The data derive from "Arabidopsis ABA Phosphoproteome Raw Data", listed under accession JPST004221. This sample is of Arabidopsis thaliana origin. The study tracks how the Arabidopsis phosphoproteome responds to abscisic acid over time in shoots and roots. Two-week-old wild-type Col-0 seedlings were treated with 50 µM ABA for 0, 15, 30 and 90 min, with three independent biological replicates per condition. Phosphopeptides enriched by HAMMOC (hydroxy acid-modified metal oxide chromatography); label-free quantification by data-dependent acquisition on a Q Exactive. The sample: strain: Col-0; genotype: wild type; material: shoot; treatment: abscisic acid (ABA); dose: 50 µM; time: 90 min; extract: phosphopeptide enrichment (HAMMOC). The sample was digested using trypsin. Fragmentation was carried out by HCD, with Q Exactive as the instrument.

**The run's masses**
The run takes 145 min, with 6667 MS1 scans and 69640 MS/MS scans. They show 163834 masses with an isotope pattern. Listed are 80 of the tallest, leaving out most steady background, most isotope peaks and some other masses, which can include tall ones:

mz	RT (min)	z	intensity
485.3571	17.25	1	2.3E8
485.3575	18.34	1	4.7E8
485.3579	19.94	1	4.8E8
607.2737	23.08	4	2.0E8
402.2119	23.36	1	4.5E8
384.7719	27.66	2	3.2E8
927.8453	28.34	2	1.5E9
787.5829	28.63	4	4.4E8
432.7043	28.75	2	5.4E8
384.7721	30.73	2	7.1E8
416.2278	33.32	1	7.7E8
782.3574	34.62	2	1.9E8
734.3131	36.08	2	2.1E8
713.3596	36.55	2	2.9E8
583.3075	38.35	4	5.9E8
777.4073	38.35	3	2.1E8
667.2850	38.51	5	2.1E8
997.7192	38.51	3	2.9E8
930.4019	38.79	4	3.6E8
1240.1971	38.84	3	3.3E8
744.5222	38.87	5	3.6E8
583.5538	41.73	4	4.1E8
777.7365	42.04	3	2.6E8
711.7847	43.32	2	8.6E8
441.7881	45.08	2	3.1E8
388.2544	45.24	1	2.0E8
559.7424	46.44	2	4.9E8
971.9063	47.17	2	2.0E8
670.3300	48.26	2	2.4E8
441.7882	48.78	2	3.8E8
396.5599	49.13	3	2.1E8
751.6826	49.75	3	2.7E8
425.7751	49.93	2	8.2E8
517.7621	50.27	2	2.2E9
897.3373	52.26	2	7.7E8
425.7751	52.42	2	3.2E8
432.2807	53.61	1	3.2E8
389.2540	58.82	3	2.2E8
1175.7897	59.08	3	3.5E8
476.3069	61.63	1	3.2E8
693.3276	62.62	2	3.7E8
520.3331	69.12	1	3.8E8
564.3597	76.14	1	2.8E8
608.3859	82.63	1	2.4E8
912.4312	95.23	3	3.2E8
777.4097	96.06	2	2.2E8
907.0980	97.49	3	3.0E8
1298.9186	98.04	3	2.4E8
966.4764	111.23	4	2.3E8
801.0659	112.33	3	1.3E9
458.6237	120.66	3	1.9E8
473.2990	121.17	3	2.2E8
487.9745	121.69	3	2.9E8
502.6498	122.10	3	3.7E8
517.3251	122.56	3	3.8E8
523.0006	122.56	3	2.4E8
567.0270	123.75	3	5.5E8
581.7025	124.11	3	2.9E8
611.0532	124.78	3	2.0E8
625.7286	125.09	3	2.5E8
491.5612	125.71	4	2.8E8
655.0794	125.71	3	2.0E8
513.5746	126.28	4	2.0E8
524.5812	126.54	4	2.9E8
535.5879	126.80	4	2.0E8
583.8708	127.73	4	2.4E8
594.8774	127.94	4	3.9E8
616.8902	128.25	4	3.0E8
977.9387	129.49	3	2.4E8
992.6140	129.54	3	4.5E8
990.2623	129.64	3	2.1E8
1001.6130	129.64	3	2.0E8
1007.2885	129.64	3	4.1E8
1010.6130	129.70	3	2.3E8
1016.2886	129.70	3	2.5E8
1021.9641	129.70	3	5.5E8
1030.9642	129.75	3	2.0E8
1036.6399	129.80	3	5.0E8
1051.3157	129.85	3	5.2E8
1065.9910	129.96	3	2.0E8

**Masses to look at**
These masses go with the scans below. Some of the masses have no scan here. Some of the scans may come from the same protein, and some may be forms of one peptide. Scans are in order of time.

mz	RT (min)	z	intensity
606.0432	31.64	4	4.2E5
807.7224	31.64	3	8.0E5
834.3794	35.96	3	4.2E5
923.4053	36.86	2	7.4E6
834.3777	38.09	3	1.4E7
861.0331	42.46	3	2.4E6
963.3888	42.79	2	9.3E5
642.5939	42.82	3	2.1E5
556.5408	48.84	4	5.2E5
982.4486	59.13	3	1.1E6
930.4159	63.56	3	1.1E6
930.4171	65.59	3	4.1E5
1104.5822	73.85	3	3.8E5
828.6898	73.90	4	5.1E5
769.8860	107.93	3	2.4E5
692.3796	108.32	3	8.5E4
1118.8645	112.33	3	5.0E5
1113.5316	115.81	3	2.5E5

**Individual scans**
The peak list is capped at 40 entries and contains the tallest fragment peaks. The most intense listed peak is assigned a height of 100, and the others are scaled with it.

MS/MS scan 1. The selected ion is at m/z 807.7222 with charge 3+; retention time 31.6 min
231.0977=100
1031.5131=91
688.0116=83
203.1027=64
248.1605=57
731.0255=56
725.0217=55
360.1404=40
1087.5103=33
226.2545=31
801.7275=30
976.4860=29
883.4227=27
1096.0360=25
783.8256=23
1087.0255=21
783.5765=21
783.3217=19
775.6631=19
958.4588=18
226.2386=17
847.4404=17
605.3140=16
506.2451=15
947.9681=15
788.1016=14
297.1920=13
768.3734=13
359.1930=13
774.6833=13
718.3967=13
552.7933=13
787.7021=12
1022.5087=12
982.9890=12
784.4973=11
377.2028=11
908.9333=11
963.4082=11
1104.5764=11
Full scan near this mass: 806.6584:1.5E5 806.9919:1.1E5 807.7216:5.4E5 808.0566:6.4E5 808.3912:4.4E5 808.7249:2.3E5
Candidates, best first: {"TEEPAKTEGTSGEKEEIVEETK": 0.99}
Fragment ions:
203.10  a2
231.10  b2
248.16  y2
297.19  internal PAK
359.19  y3-H2O
360.14  b3
377.20  y3
506.25  y4
552.79  y9²⁺
605.31  y5
688.01  y19³⁺
718.40  y6
731.03  y20³⁺
768.37  y14²⁺
847.44  y7
883.42  y16²⁺
908.93  b17²⁺
958.46  b18²⁺
976.49  y8
982.99  y18²⁺
1022.51  y19-H2O²⁺
1031.51  y19²⁺
1087.03  y20-H2O²⁺
1087.51  b20²⁺
1096.04  y20²⁺
1104.58  y9

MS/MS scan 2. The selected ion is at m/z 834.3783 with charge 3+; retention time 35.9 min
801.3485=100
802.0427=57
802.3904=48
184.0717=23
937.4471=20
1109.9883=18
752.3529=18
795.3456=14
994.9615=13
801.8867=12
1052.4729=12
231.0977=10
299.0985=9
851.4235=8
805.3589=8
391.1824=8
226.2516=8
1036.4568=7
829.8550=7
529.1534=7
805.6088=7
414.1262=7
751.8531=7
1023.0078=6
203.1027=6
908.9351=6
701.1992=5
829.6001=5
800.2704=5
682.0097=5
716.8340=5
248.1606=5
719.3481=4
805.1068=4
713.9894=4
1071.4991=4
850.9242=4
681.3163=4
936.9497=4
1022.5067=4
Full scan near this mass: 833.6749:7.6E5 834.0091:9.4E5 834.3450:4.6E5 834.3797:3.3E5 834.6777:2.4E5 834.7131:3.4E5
Candidates, best first: {"TEEPAKTEGTS[+79.9663]GEKEEIVEETK": 0.25, "TEEPAKTEGT[+79.9663]SGEKEEIVEETK": 0.10, "TEEPAKTEGTSGEKEEIVEET[+79.9663]K": 0.10, "TEEPAKT[+79.9663]EGTSGEKEEIVEETK": 0.10, "something else": 0.45}
The site of the modification is ambiguous.
Fragment ions under the best match:
203.10  a2
231.10  b2
248.16  y2
1022.51  y19-H3PO4²⁺
1023.01  y19-H3PO4²⁺ M+1
1071.50  y19²⁺

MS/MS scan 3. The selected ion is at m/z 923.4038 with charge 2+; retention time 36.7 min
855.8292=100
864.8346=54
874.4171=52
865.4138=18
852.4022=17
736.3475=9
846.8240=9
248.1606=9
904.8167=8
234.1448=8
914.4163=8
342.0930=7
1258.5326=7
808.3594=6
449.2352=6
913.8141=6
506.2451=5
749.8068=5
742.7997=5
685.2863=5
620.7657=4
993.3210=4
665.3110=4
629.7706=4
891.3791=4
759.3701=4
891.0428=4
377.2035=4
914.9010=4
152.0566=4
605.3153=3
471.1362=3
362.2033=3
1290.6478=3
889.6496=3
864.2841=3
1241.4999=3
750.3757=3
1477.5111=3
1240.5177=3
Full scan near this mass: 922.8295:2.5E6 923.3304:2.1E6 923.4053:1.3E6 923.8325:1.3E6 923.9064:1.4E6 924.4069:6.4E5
Candidates, best first: {"TEGTS[+79.9663]GEKEEIVEETK": 0.50, "TEGT[+79.9663]SGEKEEIVEETK": 0.40}
The site of the modification is ambiguous.
Fragment ions under the best match:
248.16  y2
377.20  y3
506.25  y4
605.32  y5
759.37  y14-H3PO4²⁺
808.36  y14²⁺
874.42  parent-H3PO4²⁺
1241.50  b11
1290.65  y11

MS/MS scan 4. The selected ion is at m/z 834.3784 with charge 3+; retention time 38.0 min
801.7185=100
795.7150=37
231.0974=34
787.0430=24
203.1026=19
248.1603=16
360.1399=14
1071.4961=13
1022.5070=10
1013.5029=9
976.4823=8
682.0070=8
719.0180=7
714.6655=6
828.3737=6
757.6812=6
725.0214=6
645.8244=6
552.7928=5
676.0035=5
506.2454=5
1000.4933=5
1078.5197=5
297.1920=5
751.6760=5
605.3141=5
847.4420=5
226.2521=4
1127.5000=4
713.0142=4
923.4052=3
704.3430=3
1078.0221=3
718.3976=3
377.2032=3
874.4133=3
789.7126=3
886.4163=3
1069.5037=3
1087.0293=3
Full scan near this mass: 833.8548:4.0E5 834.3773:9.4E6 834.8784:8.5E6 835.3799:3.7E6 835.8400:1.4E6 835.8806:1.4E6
Relative to scan 1, the neutral mass is about 79.97 Da heavier. The peaks in common include scan 1's y2, y3, y4, y5, y6, y7, y8 and y9²⁺. Moved by the same mass, divided by the ion's charge: scan 1's y16²⁺ to 923.41, y19²⁺ to 1071.50, y19³⁺ to 714.67, y20³⁺ to 757.68.
Candidates, best first: {"TEEPAKTEGTS[+79.9663]GEKEEIVEETK": 0.65, "TEEPAKTEGT[+79.9663]SGEKEEIVEETK": 0.30}
The site of the modification is ambiguous.
Fragment ions under the best match:
203.10  a2
231.10  b2
248.16  y2
297.19  internal PAK
360.14  b3
377.20  y3
506.25  y4
552.79  y9²⁺
605.31  y5
645.82  y11²⁺
714.67  y19³⁺
718.40  y6
757.68  y20³⁺
801.72  parent-H3PO4³⁺
828.37  parent-H2O³⁺
847.44  y7
874.41  y16-H3PO4²⁺
886.42  b8
923.41  y16²⁺
976.48  y8
1022.51  y19-H3PO4²⁺
1071.50  y19²⁺
1087.03  y20-H3PO4²⁺

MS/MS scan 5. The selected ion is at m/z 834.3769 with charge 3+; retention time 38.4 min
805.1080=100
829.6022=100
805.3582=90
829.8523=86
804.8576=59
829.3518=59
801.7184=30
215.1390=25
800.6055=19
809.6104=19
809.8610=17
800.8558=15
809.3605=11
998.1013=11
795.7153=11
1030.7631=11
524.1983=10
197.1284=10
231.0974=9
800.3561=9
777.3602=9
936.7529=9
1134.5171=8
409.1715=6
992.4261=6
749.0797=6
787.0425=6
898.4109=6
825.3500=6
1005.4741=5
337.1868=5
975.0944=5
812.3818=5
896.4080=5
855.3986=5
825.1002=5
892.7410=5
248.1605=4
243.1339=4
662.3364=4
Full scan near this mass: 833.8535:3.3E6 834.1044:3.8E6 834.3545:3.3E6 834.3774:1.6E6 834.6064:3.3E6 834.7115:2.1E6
Candidates, best first: {"TEEPAKTEGTS[+79.9663]GEKEEIVEETK": 0.25, "TEEPAKTEGT[+79.9663]SGEKEEIVEETK": 0.10, "TEEPAKT[+79.9663]EGTSGEKEEIVEETK": 0.10, "T[+79.9663]EEPAKTEGTSGEKEEIVEETK": 0.05, "something else": 0.50}
The site of the modification is ambiguous.
Fragment ions under the best match:
231.10  b2
248.16  y2
801.72  parent-H3PO4³⁺

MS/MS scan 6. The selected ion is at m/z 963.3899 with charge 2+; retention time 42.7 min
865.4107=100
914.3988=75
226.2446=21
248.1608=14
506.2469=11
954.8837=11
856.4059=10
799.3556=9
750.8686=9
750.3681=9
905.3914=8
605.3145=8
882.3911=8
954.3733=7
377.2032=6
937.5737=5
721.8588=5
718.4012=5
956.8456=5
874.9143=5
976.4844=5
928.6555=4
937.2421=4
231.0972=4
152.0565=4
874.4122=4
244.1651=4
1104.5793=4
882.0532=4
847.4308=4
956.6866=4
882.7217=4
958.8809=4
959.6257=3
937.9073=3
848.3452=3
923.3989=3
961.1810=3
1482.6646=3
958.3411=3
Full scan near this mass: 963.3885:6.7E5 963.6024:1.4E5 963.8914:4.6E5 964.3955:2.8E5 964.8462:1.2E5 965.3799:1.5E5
Relative to scan 1, this peptide measures about 495.38 Da lighter. The peaks in common include scan 1's b2, y2, y3, y4, y5, y6, y8 and y9. Moved by the same mass, divided by the ion's charge: scan 1's y20²⁺ to 848.35 (y14²⁺ here).
Candidates, best first: {"TEGT[+79.9663]S[+79.9663]GEKEEIVEETK": 0.99}
Fragment ions:
231.10  b2
248.16  y2
377.20  y3
506.25  y4
605.31  y5
718.40  y6
799.36  y14-H3PO4²⁺
848.35  y14²⁺
914.40  parent-H3PO4²⁺
954.88  parent-NH3²⁺
976.48  y8
1104.58  y9

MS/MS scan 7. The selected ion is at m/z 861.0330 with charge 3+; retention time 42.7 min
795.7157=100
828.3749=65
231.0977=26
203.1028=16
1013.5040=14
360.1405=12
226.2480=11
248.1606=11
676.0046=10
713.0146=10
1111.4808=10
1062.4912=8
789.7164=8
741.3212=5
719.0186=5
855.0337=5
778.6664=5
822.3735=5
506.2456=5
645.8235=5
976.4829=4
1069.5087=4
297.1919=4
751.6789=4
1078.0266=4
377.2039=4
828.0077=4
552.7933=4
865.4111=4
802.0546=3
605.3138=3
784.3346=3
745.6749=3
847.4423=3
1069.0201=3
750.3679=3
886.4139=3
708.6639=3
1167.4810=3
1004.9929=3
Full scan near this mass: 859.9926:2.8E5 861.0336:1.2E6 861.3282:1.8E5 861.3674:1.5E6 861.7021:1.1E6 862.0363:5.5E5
Relative to scan 1, this peptide measures about 159.93 Da heavier. The peaks in common include that scan's b3, y2, y3, y4, y5, y7, y8 and y9²⁺. Shifted by that mass, divided by the ion's charge: scan 1's b20²⁺ to 1167.48, y19²⁺ to 1111.48, y19³⁺ to 741.32, y20³⁺ to 784.33.
Candidates, best first: {"TEEPAKTEGT[+79.9663]S[+79.9663]GEKEEIVEETK": 0.85, "TEEPAKT[+79.9663]EGTS[+79.9663]GEKEEIVEETK": 0.10}
The site of the modification is ambiguous.
Fragment ions under the best match:
203.10  a2
231.10  b2
248.16  y2
297.19  internal PAK
360.14  b3
377.20  y3
506.25  y4
552.79  y9²⁺
605.31  y5
645.82  y11²⁺
741.32  y19³⁺
784.33  y20³⁺
828.37  parent-H3PO4³⁺
847.44  y7
855.03  parent-H2O³⁺
886.41  b8
976.48  y8
1062.49  y19-H3PO4²⁺
1111.48  y19²⁺
1167.48  b20²⁺

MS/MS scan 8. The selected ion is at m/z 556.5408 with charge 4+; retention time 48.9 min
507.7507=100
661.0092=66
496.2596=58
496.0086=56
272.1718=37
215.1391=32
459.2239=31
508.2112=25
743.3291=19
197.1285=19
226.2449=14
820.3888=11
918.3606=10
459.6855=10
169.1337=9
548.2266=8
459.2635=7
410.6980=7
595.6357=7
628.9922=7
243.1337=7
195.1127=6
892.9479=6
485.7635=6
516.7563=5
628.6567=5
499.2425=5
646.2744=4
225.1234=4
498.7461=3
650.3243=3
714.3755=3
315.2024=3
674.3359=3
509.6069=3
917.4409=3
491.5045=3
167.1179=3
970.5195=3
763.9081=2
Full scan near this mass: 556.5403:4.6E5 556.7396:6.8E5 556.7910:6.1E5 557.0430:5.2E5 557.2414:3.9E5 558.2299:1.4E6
Candidates, best first: {"EIPVEEVKAEEPAKTEEPAK": 0.90}
Fragment ions:
215.14  a2
225.12  b2-H2O
243.13  b2
315.20  y3
485.76  y9²⁺
496.01  y18⁴⁺
496.26  y18⁴⁺ M+1
509.61  y14³⁺
595.64  y16³⁺
628.66  y17³⁺
628.99  y17³⁺ M+1
650.32  y12²⁺
661.01  y18³⁺
674.34  y6
714.38  y13²⁺
763.91  y14²⁺
892.95  y16²⁺
970.52  y9

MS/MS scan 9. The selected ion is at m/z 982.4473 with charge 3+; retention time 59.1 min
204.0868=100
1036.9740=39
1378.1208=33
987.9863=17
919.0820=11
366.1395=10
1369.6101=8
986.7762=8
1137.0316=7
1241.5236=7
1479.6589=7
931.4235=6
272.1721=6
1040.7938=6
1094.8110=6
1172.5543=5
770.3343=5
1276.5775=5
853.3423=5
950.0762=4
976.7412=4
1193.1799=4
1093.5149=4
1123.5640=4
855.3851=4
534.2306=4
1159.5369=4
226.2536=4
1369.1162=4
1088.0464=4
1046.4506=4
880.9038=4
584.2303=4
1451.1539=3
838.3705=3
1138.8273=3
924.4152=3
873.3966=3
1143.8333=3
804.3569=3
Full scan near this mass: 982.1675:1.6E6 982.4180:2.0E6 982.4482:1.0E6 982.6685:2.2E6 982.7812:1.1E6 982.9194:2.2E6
Candidates, best first: {"EASANEASLPQSPEPVSASEANPS[+79.9663]PSRR": 0.35, "EASANEASLPQSPEPVSASEANPSPS[+79.9663]RR": 0.15, "EASANEASLPQSPEPVSAS[+79.9663]EANPSPSRR": 0.05, "EASANEASLPQSPEPVS[+79.9663]ASEANPSPSRR": 0.05, "something else": 0.40}
The site of the modification is ambiguous.
Fragment ions under the best match:
584.23  b6-H2O
855.39  b9-H2O
873.40  b9
880.90  y16²⁺
924.42  y17²⁺
987.99  y19-H3PO4²⁺
1036.97  y19²⁺
1088.05  y21-H3PO4²⁺
1093.51  y20²⁺
1123.56  y22-H3PO4²⁺
1137.03  y21²⁺
1172.55  y22²⁺

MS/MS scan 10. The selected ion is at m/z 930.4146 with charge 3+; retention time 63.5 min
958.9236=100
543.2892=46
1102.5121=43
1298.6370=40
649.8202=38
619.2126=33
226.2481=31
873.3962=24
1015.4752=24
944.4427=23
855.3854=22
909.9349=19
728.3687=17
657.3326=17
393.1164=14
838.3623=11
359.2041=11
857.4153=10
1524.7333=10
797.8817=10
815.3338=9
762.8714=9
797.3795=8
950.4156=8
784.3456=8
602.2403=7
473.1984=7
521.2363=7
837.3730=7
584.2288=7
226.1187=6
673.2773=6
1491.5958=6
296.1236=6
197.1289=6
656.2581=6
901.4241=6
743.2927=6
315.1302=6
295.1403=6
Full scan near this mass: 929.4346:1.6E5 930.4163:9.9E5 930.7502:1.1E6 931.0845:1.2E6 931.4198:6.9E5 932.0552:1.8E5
Candidates, best first: {"EASANEASLPQS[+79.9663]PEPVSASEANPSPSR": 0.99}
Fragment ions:
197.13  internal PV
226.12  internal PQ
315.13  internal ANE
359.20  y3
393.12  internal PQS[+79.9663]
473.20  b5
543.29  y5
584.23  b6-H2O
602.24  b6
619.21  internal PQS[+79.9663]PE
649.82  y13²⁺
656.26  b7-NH3
657.33  y6
673.28  b7
728.37  y7
743.29  b8-NH3
762.87  y15²⁺
797.38  y16-H3PO4²⁺
797.88  y16-H3PO4²⁺ M+1
855.39  b9-H2O
857.42  y8
873.40  b9
909.93  y18-H3PO4²⁺
944.44  y9
950.42  y18-NH3²⁺
958.92  y18²⁺
1015.48  y10
1102.51  y11
1298.64  y13
1491.60  b14
1524.73  y15

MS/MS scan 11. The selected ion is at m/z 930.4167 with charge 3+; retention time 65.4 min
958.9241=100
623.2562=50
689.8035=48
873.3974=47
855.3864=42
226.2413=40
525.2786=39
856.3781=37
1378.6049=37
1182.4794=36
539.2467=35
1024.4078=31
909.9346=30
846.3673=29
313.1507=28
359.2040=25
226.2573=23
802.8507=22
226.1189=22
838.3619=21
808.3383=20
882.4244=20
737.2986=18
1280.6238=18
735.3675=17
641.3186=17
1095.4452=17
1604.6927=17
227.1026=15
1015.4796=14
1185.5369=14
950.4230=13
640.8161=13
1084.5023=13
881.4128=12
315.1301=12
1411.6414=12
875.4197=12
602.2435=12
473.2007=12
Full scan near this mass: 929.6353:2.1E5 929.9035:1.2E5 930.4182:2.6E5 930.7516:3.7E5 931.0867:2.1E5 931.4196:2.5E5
Same precursor as scan 10, but 2 min later. A modification may sit on another residue here, which would move the fragments between the two sites. Recurring here: that scan's b5, b6, b9, y3 and y18²⁺.
Candidates, best first: {"EASANEASLPQSPEPVSASEANPS[+79.9663]PSR": 0.98}
Fragment ions:
226.12  internal PQ
227.10  internal PE
313.15  internal PQS
315.13  internal ANE
359.20  y3
473.20  b5
525.28  y5-H3PO4
539.25  internal PQSPE
602.24  b6
623.26  y5
640.82  y13-H3PO4²⁺
641.32  y13-H3PO4²⁺ M+1
689.80  y13²⁺
737.30  y6
802.85  y15²⁺
808.34  y7
846.37  y16²⁺
855.39  b9-H2O
856.38  b9-NH3
873.40  b9
909.93  y18-H3PO4²⁺
950.42  y18-NH3²⁺
958.92  y18²⁺
1015.48  y19²⁺
1024.41  y9
1084.50  y11-H3PO4
1095.45  y10
1182.48  y11
1185.54  b12
1280.62  y13-H3PO4
1378.60  y13
1411.64  b14
1604.69  y15

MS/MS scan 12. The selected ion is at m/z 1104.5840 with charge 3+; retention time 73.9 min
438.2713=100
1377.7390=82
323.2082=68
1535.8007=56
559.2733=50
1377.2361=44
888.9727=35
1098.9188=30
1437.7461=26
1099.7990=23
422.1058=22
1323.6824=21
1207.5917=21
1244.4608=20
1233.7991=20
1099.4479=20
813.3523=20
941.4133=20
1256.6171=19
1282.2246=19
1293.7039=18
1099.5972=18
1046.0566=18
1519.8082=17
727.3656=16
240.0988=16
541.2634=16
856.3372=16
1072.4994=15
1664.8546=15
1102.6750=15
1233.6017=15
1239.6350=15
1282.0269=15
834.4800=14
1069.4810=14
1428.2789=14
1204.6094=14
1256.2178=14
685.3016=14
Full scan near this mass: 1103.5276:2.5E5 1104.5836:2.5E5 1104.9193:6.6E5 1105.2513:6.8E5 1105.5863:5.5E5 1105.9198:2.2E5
Candidates, best first: {"KEEATPAPAVVETPVKEPETTTTAPVAEPPKP": 0.90}
Fragment ions:
323.21  y3-H2O
438.27  y4
541.26  b5-H2O
559.27  b5
727.37  b7
834.48  y8
888.97  b17²⁺
1098.92  parent-NH3³⁺
1204.61  b12-H2O
1239.64  b24²⁺
1323.68  b13
1377.24  y27²⁺
1377.74  y27²⁺ M+1
1437.75  b28²⁺
1519.81  b15
1535.80  y15
1664.85  y16

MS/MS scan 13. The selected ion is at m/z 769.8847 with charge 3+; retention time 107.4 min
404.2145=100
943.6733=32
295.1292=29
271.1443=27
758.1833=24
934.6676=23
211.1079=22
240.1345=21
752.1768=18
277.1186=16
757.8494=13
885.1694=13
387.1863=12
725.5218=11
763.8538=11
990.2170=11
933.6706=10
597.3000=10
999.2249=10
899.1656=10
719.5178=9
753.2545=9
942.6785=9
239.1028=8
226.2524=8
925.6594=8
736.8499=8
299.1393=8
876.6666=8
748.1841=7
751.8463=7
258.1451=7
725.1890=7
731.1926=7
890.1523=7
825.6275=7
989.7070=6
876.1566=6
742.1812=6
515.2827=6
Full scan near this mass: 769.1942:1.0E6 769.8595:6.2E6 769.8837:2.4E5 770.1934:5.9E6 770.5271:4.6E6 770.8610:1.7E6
Candidates, best first: unassigned

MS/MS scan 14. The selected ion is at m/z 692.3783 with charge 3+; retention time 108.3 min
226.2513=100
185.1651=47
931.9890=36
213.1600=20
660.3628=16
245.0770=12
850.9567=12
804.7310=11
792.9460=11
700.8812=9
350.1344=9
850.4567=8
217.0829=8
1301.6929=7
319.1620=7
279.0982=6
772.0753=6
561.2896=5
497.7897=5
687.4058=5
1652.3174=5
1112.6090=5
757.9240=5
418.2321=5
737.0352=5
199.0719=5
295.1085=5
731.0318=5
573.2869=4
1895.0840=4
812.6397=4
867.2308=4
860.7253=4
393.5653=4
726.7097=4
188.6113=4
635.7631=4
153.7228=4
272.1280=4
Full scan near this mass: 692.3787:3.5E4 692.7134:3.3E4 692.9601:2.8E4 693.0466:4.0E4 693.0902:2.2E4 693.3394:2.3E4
Candidates, best first: {"LVYDALVW[+3.9949]SSLHGLVVGDK": 0.35, "something else": 0.65}
Fragment ions:
185.17  a2
213.16  b2
319.16  y3
350.13  internal YDA
418.23  y4
687.41  y7
700.88  y13²⁺
792.95  y15²⁺
850.46  y16²⁺
850.96  y16²⁺ M+1
931.99  y17²⁺
1301.69  y12

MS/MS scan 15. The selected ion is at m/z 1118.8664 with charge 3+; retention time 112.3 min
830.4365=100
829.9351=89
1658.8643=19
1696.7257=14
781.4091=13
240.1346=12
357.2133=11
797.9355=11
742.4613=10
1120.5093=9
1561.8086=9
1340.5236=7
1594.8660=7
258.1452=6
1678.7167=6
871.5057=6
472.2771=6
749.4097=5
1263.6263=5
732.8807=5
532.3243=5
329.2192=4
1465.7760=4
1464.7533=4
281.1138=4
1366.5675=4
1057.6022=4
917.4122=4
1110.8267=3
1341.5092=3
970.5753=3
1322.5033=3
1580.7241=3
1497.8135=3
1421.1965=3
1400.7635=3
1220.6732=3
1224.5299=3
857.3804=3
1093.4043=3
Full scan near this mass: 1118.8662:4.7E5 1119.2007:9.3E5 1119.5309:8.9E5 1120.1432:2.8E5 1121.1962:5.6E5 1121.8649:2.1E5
Candidates, best first: {"GSLVPSS[+79.9663]PNSM[+15.9949]AAATTQPPPM[+15.9949]YSVEPLPLFR": 0.60, "GSLVPS[+79.9663]SPNSM[+15.9949]AAATTQPPPM[+15.9949]YSVEPLPLFR": 0.15, "GSLVPSSPNS[+79.9663]M[+15.9949]AAATTQPPPM[+15.9949]YSVEPLPLFR": 0.10}
The site of the modification is ambiguous.
Fragment ions under the best match:
240.13  b3-H2O
258.15  b3
329.22  a4
357.21  b4
532.32  y4
732.88  y12²⁺
742.46  y6
749.41  y13-CH4SO²⁺
781.41  y13²⁺
797.94  y14-CH4SO²⁺
829.94  y14²⁺
830.44  y14²⁺ M+1
871.51  y7
970.58  y8
1057.60  y9
1220.67  y10
1366.57  b14
1400.76  y12-CH4SO
1464.75  y12
1497.81  y13-CH4SO
1561.81  y13
1594.87  y14-CH4SO
1658.86  y14
1678.72  b17-H2O
1696.73  b17

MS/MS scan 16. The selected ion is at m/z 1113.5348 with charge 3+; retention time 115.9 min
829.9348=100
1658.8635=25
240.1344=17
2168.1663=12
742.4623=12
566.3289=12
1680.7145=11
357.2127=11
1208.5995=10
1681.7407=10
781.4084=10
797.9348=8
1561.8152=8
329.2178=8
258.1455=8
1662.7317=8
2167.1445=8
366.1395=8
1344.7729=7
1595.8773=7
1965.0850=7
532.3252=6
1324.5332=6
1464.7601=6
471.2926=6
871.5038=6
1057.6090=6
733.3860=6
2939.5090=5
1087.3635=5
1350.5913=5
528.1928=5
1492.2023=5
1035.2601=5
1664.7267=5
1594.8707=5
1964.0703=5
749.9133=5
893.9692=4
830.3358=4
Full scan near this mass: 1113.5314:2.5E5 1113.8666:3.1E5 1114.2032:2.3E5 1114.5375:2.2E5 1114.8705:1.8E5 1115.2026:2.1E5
Candidates, best first: {"GSLVPSS[+79.9663]PNSMAAATTQPPPM[+15.9949]YSVEPLPLFR": 0.60, "GSLVPS[+79.9663]SPNSMAAATTQPPPM[+15.9949]YSVEPLPLFR": 0.15, "GSLVPSSPNS[+79.9663]MAAATTQPPPM[+15.9949]YSVEPLPLFR": 0.10}
The site of the modification is ambiguous.
Fragment ions under the best match:
240.13  b3-H2O
258.15  b3
329.22  a4
357.21  b4
532.33  y4
742.46  y6
781.41  y13²⁺
797.93  y14-CH4SO²⁺
829.93  y14²⁺
871.50  y7
893.97  y15²⁺
1057.61  y9
1350.59  b14
1464.76  y12
1561.82  y13
1594.87  y14-CH4SO
1595.88  y14-CH4SO M+1
1658.86  y14
1662.73  b17-H2O

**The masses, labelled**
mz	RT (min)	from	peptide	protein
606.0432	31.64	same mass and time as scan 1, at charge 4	TEEPAKTEGTSGEKEEIVEETK	PCAP1
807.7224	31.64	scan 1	TEEPAKTEGTSGEKEEIVEETK	PCAP1
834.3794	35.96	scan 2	TEEPAKTEGTS[+79.9663]GEKEEIVEETK (only a guess)	PCAP1, if the peptide is right
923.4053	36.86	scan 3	TEGTS[+79.9663]GEKEEIVEETK (site uncertain)	PCAP1
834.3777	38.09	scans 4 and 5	TEEPAKTEGTS[+79.9663]GEKEEIVEETK (site uncertain)	PCAP1
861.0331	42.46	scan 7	TEEPAKTEGT[+79.9663]S[+79.9663]GEKEEIVEETK (site uncertain)	PCAP1
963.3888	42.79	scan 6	TEGT[+79.9663]S[+79.9663]GEKEEIVEETK	PCAP1
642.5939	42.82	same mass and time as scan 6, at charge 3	TEGT[+79.9663]S[+79.9663]GEKEEIVEETK	PCAP1
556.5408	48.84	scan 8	EIPVEEVKAEEPAKTEEPAK	PCAP1
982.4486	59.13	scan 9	EASANEASLPQSPEPVSASEANPS[+79.9663]PSRR (only a guess)	DEGP9, if the peptide is right
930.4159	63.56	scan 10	EASANEASLPQS[+79.9663]PEPVSASEANPSPSR	DEGP9
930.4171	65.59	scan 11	EASANEASLPQSPEPVSASEANPS[+79.9663]PSR	DEGP9
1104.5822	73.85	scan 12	KEEATPAPAVVETPVKEPETTTTAPVAEPPKP	PCAP1
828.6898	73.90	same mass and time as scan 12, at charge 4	KEEATPAPAVVETPVKEPETTTTAPVAEPPKP	PCAP1
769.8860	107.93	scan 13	no label	-
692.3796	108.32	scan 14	LVYDALVW[+3.9949]SSLHGLVVGDK (only a guess)	GSH2, if the peptide is right
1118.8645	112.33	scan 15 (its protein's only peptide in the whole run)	GSLVPSS[+79.9663]PNSM[+15.9949]AAATTQPPPM[+15.9949]YSVEPLPLFR (site uncertain)	B'ALPHA (rests on one peptide)
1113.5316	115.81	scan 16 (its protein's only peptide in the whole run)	GSLVPSS[+79.9663]PNSMAAATTQPPPM[+15.9949]YSVEPLPLFR (site uncertain)	B'ALPHA (rests on one peptide)

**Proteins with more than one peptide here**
- Scans 1, 3, 4, 6, 7, 8 and 12: 4 peptides of Plasma membrane-associated cation-binding protein 1 (PCAP1, Q96262). These scans cover residues 138-173 and 194-225 of its 225 residues. Scans 2 and 5 may belong here too.